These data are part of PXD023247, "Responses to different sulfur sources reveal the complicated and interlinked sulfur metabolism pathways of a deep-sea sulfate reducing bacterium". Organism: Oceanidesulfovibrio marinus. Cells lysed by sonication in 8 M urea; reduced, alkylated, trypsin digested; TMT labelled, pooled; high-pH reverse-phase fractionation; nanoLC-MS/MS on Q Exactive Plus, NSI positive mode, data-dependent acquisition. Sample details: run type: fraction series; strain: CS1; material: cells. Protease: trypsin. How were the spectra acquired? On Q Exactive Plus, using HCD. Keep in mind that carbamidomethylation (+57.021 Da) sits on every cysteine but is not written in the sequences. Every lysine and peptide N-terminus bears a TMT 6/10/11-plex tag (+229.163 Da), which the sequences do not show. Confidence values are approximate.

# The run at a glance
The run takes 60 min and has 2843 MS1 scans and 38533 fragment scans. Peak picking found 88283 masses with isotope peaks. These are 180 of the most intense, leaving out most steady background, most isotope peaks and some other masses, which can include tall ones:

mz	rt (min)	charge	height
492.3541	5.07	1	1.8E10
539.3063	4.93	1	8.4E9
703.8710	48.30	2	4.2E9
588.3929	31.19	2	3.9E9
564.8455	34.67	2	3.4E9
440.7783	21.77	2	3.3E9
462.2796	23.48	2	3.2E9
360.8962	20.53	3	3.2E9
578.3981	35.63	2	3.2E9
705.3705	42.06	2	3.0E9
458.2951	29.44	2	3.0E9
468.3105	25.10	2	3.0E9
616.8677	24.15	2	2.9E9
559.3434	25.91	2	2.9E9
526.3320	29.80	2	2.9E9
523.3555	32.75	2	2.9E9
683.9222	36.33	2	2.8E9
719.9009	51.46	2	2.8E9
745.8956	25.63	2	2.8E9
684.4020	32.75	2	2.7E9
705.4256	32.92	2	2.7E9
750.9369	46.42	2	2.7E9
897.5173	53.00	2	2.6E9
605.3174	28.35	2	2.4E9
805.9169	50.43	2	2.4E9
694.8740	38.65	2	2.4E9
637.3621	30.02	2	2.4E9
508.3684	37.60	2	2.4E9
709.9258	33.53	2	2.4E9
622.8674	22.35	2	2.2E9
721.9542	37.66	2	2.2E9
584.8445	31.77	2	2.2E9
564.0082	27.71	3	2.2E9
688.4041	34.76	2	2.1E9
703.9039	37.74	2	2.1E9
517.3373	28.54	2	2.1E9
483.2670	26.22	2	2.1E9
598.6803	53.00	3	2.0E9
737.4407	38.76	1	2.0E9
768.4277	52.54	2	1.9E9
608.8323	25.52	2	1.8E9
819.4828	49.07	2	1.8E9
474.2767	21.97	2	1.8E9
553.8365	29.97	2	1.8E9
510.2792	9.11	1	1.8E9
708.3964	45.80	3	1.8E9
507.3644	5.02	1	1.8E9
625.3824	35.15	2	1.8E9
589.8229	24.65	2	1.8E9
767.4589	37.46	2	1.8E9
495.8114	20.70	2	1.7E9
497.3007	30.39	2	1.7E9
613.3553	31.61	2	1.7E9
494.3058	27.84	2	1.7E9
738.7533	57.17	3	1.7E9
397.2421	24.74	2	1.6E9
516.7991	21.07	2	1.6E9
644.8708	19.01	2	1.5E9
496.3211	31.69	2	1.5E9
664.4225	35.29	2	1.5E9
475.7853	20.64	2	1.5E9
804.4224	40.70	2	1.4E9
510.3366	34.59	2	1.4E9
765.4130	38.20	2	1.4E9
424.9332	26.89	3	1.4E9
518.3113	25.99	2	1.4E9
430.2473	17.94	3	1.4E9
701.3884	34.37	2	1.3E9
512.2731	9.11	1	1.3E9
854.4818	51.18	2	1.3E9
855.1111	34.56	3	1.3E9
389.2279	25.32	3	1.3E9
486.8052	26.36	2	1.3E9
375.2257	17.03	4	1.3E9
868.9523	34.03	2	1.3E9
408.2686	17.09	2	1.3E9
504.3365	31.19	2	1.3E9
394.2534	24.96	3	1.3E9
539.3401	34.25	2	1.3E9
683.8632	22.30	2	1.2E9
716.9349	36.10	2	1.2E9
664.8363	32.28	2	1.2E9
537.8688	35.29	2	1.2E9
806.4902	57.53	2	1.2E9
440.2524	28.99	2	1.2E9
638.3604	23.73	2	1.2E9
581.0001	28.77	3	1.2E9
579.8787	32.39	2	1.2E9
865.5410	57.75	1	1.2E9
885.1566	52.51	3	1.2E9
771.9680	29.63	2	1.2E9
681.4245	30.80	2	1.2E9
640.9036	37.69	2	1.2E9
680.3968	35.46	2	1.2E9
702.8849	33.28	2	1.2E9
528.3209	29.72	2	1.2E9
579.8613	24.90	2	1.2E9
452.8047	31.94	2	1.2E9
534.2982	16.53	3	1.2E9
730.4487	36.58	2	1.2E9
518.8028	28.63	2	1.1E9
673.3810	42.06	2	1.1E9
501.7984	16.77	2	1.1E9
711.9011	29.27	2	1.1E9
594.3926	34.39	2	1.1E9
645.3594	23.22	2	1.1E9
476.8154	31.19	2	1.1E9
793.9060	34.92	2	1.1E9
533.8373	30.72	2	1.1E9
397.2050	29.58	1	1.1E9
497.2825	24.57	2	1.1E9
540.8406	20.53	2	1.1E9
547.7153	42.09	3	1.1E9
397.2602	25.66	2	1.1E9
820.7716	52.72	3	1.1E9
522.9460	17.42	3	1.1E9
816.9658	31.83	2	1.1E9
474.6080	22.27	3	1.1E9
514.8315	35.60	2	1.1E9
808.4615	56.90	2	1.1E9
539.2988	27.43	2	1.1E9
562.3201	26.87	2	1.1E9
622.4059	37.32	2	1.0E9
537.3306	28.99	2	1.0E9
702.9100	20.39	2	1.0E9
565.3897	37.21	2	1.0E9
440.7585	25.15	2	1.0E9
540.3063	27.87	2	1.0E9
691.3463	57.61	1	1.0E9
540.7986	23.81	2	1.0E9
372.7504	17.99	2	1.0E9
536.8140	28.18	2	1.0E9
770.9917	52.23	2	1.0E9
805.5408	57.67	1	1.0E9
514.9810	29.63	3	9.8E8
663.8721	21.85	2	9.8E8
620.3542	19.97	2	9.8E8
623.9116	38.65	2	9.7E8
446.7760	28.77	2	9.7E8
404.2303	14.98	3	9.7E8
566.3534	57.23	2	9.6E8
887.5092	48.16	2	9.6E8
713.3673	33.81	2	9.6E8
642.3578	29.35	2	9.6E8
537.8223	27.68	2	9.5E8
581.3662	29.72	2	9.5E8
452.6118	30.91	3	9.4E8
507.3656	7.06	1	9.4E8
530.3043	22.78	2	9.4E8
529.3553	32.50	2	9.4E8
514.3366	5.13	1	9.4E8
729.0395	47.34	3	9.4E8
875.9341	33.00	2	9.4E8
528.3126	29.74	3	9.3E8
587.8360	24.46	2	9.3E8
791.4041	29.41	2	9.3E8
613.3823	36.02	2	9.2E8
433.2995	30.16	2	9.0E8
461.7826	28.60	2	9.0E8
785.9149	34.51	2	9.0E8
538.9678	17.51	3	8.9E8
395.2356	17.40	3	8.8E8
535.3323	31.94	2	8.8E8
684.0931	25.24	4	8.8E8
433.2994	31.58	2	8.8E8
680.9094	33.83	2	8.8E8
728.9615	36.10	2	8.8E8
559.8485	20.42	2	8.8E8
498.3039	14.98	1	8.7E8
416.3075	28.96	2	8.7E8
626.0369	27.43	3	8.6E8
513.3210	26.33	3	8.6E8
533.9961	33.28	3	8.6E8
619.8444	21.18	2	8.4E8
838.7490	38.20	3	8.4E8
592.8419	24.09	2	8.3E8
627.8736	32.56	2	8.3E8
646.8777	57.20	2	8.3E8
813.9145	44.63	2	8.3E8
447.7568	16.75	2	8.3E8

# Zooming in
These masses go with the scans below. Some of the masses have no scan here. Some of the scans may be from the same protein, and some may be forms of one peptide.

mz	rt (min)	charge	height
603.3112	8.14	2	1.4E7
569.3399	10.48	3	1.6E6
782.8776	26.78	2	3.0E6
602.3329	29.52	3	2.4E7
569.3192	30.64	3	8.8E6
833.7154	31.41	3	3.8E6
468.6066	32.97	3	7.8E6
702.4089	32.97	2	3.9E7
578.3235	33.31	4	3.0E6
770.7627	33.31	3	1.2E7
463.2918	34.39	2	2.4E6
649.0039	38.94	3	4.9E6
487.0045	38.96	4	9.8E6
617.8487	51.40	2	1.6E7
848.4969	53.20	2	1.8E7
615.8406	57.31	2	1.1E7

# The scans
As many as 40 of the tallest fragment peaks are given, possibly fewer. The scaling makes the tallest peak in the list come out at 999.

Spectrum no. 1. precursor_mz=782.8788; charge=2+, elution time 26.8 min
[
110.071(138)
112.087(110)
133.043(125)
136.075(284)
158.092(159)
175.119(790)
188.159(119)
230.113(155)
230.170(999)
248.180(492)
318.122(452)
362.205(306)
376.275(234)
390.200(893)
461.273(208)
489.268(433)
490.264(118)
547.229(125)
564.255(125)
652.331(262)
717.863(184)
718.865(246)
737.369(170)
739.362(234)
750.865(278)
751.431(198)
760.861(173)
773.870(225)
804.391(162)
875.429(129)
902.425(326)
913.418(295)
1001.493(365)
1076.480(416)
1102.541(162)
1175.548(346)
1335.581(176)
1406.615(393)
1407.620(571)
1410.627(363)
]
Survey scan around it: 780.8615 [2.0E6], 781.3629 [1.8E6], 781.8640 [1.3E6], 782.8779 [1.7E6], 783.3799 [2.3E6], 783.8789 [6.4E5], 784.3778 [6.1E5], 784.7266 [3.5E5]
Proposed sequence: CVYSYVTQCR (near certain)
From: Dipeptidase (E8L03_11775, A0ABX6NG20)
Peak identities:
  230.17 intact tag
  390.20 b1
  175.12 y1
  318.12 y2-NH3
  489.27 b2
  1076.48 y8
  1001.49 b6
  1175.55 y9
  902.43 b5
  362.21 a1
  913.42 y7
  136.08 imm Y
  652.33 b3
  739.36 b4
  773.87 precursor-H2O++
  461.27 a2
  1102.54 b7
  158.09 y1-NH3
  230.11 internal TQ
  133.04 imm C(cam)
  547.23 y4-NH3
  564.26 y4
  112.09 imm R-NH3

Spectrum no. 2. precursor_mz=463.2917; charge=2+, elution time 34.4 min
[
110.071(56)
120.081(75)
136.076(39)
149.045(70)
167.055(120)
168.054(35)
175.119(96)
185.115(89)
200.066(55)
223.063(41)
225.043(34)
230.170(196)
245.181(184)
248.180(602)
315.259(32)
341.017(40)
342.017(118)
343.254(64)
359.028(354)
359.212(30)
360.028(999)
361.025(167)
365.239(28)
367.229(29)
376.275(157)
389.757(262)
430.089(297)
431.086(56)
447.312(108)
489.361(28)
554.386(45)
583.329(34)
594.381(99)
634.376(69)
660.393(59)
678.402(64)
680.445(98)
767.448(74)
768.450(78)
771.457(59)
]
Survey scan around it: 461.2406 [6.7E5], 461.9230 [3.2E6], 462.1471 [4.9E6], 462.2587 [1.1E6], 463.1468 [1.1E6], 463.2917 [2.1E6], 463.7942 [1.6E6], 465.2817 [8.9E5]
Proposed sequence: unassigned

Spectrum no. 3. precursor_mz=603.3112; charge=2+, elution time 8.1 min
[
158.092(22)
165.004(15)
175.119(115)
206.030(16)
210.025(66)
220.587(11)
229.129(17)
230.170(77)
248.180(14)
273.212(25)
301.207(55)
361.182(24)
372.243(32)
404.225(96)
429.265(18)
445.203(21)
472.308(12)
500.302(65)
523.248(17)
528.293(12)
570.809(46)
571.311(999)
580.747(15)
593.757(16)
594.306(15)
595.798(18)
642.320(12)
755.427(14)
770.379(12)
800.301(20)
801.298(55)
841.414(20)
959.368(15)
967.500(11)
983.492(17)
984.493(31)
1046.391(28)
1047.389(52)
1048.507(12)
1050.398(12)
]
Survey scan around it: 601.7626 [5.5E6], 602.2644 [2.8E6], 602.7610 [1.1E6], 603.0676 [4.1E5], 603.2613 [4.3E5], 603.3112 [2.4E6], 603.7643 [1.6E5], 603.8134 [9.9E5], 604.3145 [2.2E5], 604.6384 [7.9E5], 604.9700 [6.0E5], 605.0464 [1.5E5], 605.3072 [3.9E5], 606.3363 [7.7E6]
Proposed sequence: AAGAPGTM(+15.99)ER (near certain)
From: Universal stress protein (E8L03_01150, A0ABX6NB88)
Peak identities:
  571.31 precursor-CH4SO++
  175.12 y1
  230.17 intact tag
  500.30 b4
  301.21 b1
  372.24 b2
  273.21 a1
  158.09 y1-NH3
  841.41 y9-CH4SO
  429.27 b3
  594.31 precursor-H2O++
  755.43 b7
  642.32 y6-CH4SO
  770.38 y8-CH4SO
  472.31 a4
  967.50 b9-CH4SO

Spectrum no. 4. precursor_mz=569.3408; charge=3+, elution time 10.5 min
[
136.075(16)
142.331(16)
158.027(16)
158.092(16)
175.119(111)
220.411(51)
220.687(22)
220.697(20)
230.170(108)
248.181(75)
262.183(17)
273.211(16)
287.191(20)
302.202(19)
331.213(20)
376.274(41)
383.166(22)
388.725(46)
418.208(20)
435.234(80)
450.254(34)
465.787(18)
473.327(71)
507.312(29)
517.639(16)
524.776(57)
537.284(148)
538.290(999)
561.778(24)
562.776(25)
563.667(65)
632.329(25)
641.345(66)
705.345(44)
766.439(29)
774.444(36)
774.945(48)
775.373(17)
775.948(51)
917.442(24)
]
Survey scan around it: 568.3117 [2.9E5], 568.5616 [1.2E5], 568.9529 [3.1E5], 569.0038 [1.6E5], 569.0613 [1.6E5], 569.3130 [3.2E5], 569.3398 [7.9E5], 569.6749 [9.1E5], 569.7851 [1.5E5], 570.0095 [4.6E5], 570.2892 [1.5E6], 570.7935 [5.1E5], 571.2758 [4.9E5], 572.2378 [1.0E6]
Proposed sequence: KVEDDKER (toss-up)
From: Ribonuclease G (DQK91_10125, A0A6P1ZGU9), if the peptide is right
Peak identities:
  175.12 y1
  230.17 intact tag
  563.67 precursor-NH3+++
  388.73 y4++
  766.44 b7++
  331.21 y3++
  465.79 b4++
  158.09 y1-NH3

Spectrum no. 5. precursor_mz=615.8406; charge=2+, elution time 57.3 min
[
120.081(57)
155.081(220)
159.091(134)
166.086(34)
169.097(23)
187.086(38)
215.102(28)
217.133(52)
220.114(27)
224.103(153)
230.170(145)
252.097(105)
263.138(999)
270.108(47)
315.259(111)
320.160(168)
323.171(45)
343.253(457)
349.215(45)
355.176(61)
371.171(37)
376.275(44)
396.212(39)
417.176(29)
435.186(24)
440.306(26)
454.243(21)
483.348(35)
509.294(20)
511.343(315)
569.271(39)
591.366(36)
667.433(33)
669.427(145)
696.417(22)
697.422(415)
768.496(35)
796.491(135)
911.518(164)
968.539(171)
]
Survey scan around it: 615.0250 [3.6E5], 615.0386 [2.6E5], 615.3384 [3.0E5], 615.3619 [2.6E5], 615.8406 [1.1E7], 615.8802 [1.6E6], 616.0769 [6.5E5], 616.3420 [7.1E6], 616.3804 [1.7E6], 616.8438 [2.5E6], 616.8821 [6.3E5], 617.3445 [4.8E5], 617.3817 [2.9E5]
Proposed sequence: LPAWVDGPF (near certain)
From: Dipeptidase (E8L03_11775, A0ABX6NG20)
Peak identities:
  263.14 y2
  343.25 b1
  697.42 b4
  511.34 b3
  155.08 internal GP
  968.54 b7
  320.16 y3
  911.52 b6
  230.17 intact tag
  669.43 a4
  796.49 b5
  159.09 imm W
  315.26 a1
  355.18 internal PAW
  120.08 imm F
  270.11 internal DGP
  569.27 internal PAWVD
  768.50 a5
  483.35 a3
  166.09 y1
  417.18 y4-H2O
  215.10 internal VD
  440.31 b2
  435.19 y4
  169.10 internal PA
  454.24 internal PAWV

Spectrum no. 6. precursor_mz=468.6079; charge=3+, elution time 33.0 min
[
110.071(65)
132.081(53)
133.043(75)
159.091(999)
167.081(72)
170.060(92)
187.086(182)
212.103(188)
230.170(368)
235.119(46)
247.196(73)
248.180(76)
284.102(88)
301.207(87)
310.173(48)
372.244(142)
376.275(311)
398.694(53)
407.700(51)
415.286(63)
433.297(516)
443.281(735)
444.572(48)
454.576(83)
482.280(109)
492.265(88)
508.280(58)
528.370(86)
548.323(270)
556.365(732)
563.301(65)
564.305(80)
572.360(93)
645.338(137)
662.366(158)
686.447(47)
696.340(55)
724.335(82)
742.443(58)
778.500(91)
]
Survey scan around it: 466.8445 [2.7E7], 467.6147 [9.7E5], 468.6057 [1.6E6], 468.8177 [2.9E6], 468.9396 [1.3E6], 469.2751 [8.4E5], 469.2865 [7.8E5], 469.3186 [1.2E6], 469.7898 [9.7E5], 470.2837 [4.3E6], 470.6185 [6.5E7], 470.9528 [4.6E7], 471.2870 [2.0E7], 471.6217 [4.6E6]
Proposed sequence: AAALWNDGK (near certain)
From: Dipeptidase (E8L03_11775, A0ABX6NG20)
Peak identities:
  159.09 imm W
  443.28 b3
  556.37 b4
  433.30 y2
  230.17 intact tag
  376.28 y1
  548.32 y3
  662.37 y4
  372.24 b2
  645.34 y4-NH3
  301.21 b1
  528.37 a4
  415.29 a3
  742.44 b5

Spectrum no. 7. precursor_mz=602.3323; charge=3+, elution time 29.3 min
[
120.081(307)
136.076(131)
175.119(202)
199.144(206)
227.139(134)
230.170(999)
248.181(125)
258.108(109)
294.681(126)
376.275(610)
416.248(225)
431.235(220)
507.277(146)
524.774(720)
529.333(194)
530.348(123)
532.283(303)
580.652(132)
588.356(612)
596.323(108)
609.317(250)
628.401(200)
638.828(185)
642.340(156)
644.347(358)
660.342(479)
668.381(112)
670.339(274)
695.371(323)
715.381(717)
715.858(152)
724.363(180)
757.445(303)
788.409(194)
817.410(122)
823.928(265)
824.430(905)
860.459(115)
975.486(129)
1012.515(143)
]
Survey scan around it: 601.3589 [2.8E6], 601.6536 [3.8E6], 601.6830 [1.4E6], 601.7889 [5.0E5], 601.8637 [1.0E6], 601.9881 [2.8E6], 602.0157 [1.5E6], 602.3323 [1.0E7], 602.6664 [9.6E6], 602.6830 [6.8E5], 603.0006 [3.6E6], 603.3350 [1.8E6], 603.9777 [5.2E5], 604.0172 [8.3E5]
Proposed sequence: WIVESGCRPDK (near certain)
From: Universal stress protein (E8L03_01150, A0ABX6NB88)
Peak identities:
  230.17 intact tag
  524.77 y7++
  588.36 y3
  376.28 y1
  695.37 y10++
  757.45 b4
  609.32 b8++
  416.25 b1
  628.40 b3
  529.33 b2
  638.83 y9++
  294.68 y3++
  596.32 precursor-H2O+++

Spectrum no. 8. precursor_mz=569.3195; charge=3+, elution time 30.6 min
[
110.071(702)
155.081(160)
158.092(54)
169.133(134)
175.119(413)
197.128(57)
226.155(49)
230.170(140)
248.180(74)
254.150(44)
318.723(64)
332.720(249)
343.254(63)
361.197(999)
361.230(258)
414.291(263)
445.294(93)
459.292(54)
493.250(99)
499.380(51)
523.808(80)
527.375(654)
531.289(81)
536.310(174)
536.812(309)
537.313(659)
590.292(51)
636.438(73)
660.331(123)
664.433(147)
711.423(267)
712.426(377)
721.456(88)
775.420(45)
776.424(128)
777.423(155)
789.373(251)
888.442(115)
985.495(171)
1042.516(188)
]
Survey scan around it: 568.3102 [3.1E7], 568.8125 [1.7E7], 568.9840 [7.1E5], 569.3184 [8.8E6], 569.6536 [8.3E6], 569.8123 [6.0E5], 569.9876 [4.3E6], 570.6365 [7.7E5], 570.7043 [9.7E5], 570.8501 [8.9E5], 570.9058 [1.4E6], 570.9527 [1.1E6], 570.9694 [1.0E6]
Proposed sequence: LALHGPVEEQLDR (near certain)
From: ABC transporter ATP-binding protein (E8L03_08875, A0ABX6NEP4)
Peak identities:
  110.07 imm H
  527.38 b3
  175.12 y1
  414.29 b2
  361.23 b5++
  789.37 y6
  332.72 b4++
  1042.52 y9
  985.50 y8
  155.08 internal GP
  664.43 b4
  230.17 intact tag
  169.13 internal PV-CO
  660.33 y5
  888.44 y7
  493.25 y8++
  721.46 b5
  531.29 y4
  523.81 b8++
  636.44 a4
  343.25 b1
  197.13 internal PV
  459.29 b7++
  158.09 y1-NH3
  499.38 a3
  590.29 y10++
  254.15 internal GPV

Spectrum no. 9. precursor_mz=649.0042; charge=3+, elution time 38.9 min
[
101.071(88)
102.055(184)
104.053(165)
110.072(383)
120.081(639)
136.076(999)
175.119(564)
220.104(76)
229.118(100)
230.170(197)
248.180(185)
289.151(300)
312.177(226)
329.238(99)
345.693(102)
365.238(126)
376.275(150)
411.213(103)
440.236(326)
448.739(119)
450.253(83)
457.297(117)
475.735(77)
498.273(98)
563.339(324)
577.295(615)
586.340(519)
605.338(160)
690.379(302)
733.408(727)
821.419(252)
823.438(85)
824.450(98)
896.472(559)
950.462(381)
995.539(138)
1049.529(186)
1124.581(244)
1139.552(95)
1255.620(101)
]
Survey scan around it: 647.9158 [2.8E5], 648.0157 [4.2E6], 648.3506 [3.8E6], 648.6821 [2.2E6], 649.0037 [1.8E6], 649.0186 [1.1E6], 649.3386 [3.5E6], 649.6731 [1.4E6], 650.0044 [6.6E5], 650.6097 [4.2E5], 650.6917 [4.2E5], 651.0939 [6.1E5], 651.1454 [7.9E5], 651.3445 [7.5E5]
Proposed sequence: VQEFYVEMLHQHR (near certain)
From: Ribonuclease G (DQK91_10125, A0A6P1ZGU9)
Peak identities:
  136.08 imm Y
  733.41 b4
  120.08 imm F
  577.30 y4
  175.12 y1
  896.47 b5
  586.34 b3
  110.07 imm H
  950.46 y7
  440.24 y3
  690.38 y5
  289.15 y4++
  821.42 y6
  1124.58 b7
  312.18 y2
  230.17 intact tag
  1049.53 y8
  102.06 imm E
  104.05 imm M
  995.54 b6
  457.30 b2
  411.21 y6++
  345.69 y5++
  1255.62 b8
  229.12 internal VE
  329.24 b1
  101.07 imm Q
  475.74 y7++

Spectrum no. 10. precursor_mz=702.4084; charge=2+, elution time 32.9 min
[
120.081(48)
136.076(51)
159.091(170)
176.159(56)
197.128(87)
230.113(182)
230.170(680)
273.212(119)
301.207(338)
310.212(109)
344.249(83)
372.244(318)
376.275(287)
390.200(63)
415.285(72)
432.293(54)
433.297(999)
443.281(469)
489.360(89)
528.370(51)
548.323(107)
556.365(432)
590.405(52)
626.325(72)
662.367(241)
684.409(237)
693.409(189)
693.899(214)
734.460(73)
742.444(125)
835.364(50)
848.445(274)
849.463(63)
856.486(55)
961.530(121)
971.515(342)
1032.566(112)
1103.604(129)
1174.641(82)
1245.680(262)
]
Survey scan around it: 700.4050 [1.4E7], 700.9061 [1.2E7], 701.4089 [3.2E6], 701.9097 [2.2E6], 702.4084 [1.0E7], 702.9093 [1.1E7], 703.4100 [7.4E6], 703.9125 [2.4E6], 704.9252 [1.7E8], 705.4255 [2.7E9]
Same neutral mass as scan 6, in a different charge state and at about the same time. Shared peaks include scan 6's b2, b3, b4, b5, y1, y2, y3 and y4.
Proposed sequence: AAALWNDGK (near certain)
From: Dipeptidase (E8L03_11775, A0ABX6NG20)
Peak identities:
  433.30 y2
  230.17 intact tag
  443.28 b3
  556.37 b4
  971.52 b7
  301.21 b1
  372.24 b2
  376.28 y1
  848.45 y5
  662.37 y4
  693.90 precursor-NH3++
  159.09 imm W
  1103.60 y8
  742.44 b5
  961.53 y6
  273.21 a1
  1032.57 y7
  548.32 y3
  344.25 a2
  415.29 a3
  856.49 b6
  528.37 a4

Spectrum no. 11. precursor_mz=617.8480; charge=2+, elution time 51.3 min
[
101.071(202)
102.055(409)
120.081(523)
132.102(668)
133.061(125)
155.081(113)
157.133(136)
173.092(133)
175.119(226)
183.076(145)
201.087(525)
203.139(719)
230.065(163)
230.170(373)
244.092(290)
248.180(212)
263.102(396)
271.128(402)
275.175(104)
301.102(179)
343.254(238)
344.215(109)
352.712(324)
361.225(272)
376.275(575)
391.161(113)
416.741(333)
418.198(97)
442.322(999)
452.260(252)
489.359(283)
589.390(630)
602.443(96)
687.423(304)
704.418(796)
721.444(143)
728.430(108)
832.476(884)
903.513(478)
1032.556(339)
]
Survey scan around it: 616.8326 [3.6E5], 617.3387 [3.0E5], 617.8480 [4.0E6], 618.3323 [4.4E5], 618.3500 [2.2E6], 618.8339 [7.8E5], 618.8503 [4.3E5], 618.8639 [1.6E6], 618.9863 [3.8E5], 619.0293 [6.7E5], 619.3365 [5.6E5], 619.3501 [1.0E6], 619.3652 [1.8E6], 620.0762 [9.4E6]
Proposed sequence: LVFDQAEAL (near certain)
From: Ribonuclease G (DQK91_10125, A0A6P1ZGU9)
Peak identities:
  442.32 b2
  832.48 b5
  704.42 b4
  203.14 y2
  132.10 y1
  589.39 b3
  201.09 internal AE
  120.08 imm F
  903.51 b6
  102.06 imm E
  263.10 internal FD
  230.17 intact tag
  1032.56 b7
  244.09 internal DQ
  343.25 b1
  101.07 imm Q
  183.08 internal AE-H2O
  173.09 internal AE-CO
  391.16 internal FDQ

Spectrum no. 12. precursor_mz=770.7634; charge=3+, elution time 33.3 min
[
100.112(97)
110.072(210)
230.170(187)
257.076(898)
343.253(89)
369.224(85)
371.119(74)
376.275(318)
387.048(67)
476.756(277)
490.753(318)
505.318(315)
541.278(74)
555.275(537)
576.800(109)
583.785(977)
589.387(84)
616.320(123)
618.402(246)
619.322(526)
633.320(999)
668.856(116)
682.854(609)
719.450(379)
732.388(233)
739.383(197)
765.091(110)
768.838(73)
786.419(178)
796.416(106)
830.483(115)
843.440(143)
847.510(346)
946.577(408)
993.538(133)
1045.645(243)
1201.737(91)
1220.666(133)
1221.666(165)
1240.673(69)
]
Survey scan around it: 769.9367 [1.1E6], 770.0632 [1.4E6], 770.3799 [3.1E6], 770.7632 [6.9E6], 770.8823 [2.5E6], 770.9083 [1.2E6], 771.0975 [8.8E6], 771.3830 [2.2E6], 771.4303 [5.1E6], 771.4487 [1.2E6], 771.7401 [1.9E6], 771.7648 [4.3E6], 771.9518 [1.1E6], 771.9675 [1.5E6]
Proposed sequence: IAEQDGHEGVVVQTLEK (near certain)
From: Sigma-54-dependent Fis family transcriptional regulator (E8L03_12600, A0ABX6NGI5)
Peak identities:
  633.32 b10++
  583.79 b9++
  682.85 b11++
  555.28 b8++
  946.58 y6
  719.45 y4
  847.51 y5
  490.75 b7++
  376.28 y1
  505.32 y2
  618.40 y3
  1045.65 y7
  732.39 b12++
  110.07 imm H
  230.17 intact tag
  786.42 b5
  843.44 b6
  830.48 y5-NH3
  765.09 precursor-NH3+++
  796.42 b13++
  1201.74 y9
  343.25 b1

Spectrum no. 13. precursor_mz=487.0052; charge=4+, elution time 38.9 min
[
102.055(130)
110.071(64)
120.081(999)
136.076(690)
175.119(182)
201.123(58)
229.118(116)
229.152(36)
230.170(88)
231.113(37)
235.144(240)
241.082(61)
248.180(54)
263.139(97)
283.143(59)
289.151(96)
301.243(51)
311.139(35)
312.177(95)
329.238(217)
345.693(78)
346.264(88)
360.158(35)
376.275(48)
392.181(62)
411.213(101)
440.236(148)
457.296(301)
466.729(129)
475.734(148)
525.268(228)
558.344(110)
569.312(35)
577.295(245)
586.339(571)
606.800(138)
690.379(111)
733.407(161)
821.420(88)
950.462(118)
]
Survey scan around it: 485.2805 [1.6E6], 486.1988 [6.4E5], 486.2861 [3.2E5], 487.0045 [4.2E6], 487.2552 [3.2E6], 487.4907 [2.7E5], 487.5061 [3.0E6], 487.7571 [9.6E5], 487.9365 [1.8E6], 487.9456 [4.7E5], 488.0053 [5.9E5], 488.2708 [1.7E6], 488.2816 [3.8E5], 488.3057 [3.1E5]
The same neutral mass as scan 9, at another charge and at about the same time. Shared peaks include scan 9's y4, y4++, y5, y5++, y6, y6++, y7 and y7++.
Proposed sequence: VQEFYVEMLHQHR (near certain)
From: Ribonuclease G (DQK91_10125, A0A6P1ZGU9)
Peak identities:
  120.08 imm F
  136.08 imm Y
  586.34 b3
  457.30 b2
  577.30 y4
  235.14 internal YV-CO
  525.27 y8++
  329.24 b1
  175.12 y1
  733.41 b4
  440.24 y3
  475.73 y7++
  606.80 y9++
  102.06 imm E
  466.73 y7-H2O++
  950.46 y7
  229.12 internal VE
  690.38 y5
  558.34 a3
  411.21 y6++
  263.14 internal YV
  289.15 y4++
  312.18 y2
  821.42 y6
  230.17 intact tag
  345.69 y5++
  110.07 imm H
  392.18 internal YVE
  283.14 internal FY-CO
  201.12 internal VE-CO
  301.24 a1
  569.31 b3-NH3
  360.16 internal VEM
  311.14 internal FY

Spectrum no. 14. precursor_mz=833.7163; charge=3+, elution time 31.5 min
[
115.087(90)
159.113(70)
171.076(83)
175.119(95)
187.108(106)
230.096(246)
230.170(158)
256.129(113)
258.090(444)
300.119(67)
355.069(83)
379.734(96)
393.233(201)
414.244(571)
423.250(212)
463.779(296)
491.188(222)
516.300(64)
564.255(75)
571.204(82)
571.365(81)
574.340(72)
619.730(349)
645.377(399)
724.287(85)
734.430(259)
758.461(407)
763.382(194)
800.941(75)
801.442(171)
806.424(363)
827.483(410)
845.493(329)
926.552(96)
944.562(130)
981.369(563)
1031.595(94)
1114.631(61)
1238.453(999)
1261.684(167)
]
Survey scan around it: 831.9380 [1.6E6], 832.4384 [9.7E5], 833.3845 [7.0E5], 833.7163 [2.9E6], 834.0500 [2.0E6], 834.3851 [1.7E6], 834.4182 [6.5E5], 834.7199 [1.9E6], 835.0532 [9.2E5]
Proposed sequence: IGSSAISVSTEPCPCCGGSGMR (near certain)
From: Ribonuclease G (DQK91_10125, A0A6P1ZGU9)
Peak identities:
  1238.45 y11
  981.37 y9
  258.09 internal PC
  827.48 b7-H2O
  758.46 b6
  645.38 b5
  619.73 y11++
  845.49 b7
  230.10 internal PC-CO
  491.19 y9++
  1261.68 b11
  230.17 intact tag
  944.56 b8
  187.11 internal SV
  926.55 b8-H2O
  175.12 y1
  1031.60 b9
  724.29 y7
  571.20 y10++
  564.26 y6
  574.34 b4
  159.11 internal SV-CO
  1114.63 b10-H2O

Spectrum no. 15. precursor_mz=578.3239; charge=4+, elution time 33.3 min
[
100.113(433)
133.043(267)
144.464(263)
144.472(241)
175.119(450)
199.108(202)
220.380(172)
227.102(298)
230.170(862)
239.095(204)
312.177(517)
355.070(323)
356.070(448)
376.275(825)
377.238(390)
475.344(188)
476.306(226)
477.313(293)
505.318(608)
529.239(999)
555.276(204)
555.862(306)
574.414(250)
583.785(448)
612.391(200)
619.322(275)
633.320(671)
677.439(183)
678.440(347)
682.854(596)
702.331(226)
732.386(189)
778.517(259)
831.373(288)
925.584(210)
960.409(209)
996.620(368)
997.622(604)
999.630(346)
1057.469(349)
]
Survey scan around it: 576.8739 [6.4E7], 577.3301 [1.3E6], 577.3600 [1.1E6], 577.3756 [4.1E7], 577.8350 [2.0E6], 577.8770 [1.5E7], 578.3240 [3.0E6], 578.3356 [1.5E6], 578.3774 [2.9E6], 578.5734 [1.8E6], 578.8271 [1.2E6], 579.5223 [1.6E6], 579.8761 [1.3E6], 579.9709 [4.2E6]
The same neutral mass as scan 12, at another charge and at about the same time. The peaks in common include that scan's b8++, b9++, b10++, b11++, b12++, y1 and y2.
Proposed sequence: IAEQDGHEGVVVQTLEK (very likely)
From: Sigma-54-dependent Fis family transcriptional regulator (E8L03_12600, A0ABX6NGI5)
Peak identities:
  230.17 intact tag
  376.28 y1
  633.32 b10++
  505.32 y2
  682.85 b11++
  583.79 b9++
  555.28 b8++
  732.39 b12++

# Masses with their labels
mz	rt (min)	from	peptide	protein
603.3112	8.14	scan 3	AAGAPGTM(+15.99)ER	Universal stress protein (A0ABX6NB88)
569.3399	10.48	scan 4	KVEDDKER (only a guess)	Ribonuclease G (A0A6P1ZGU9), if the peptide is right
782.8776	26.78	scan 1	CVYSYVTQCR	Dipeptidase (A0ABX6NG20)
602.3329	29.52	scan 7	WIVESGCRPDK	Universal stress protein (A0ABX6NB88)
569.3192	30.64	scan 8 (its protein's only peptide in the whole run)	LALHGPVEEQLDR	ABC transporter ATP-binding protein (A0ABX6NEP4) (rests on one peptide)
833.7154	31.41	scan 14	IGSSAISVSTEPCPCCGGSGMR	Ribonuclease G (A0A6P1ZGU9)
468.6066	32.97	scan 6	AAALWNDGK	Dipeptidase (A0ABX6NG20)
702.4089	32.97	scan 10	AAALWNDGK	Dipeptidase (A0ABX6NG20)
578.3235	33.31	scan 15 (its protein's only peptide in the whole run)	IAEQDGHEGVVVQTLEK	Sigma-54-dependent Fis family transcriptional regulator (A0ABX6NGI5) (rests on one peptide)
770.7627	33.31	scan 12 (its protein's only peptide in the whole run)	IAEQDGHEGVVVQTLEK	Sigma-54-dependent Fis family transcriptional regulator (A0ABX6NGI5) (rests on one peptide)
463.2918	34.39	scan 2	not assigned	-
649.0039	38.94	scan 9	VQEFYVEMLHQHR	Ribonuclease G (A0A6P1ZGU9)
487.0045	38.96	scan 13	VQEFYVEMLHQHR	Ribonuclease G (A0A6P1ZGU9)
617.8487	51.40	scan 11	LVFDQAEAL	Ribonuclease G (A0A6P1ZGU9)
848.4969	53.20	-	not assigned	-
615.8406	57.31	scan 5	LPAWVDGPF	Dipeptidase (A0ABX6NG20)

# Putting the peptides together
- Scans 1, 5, 6 and 10: 3 peptides of Dipeptidase (E8L03_11775, A0ABX6NG20). These scans cover residues 323-331, 408-417 and 511-519 of its 592 residues.
- Scans 3 and 7: 2 peptides of Universal stress protein (E8L03_01150, A0ABX6NB88). These scans cover residues 81-91 and 259-268 of its 291 residues.
- Scans 9, 11, 13 and 14: 3 peptides of Ribonuclease G (DQK91_10125, A0A6P1ZGU9). These scans cover residues 31-43, 301-309 and 402-423 of its 487 residues. Scan 4 may belong here too.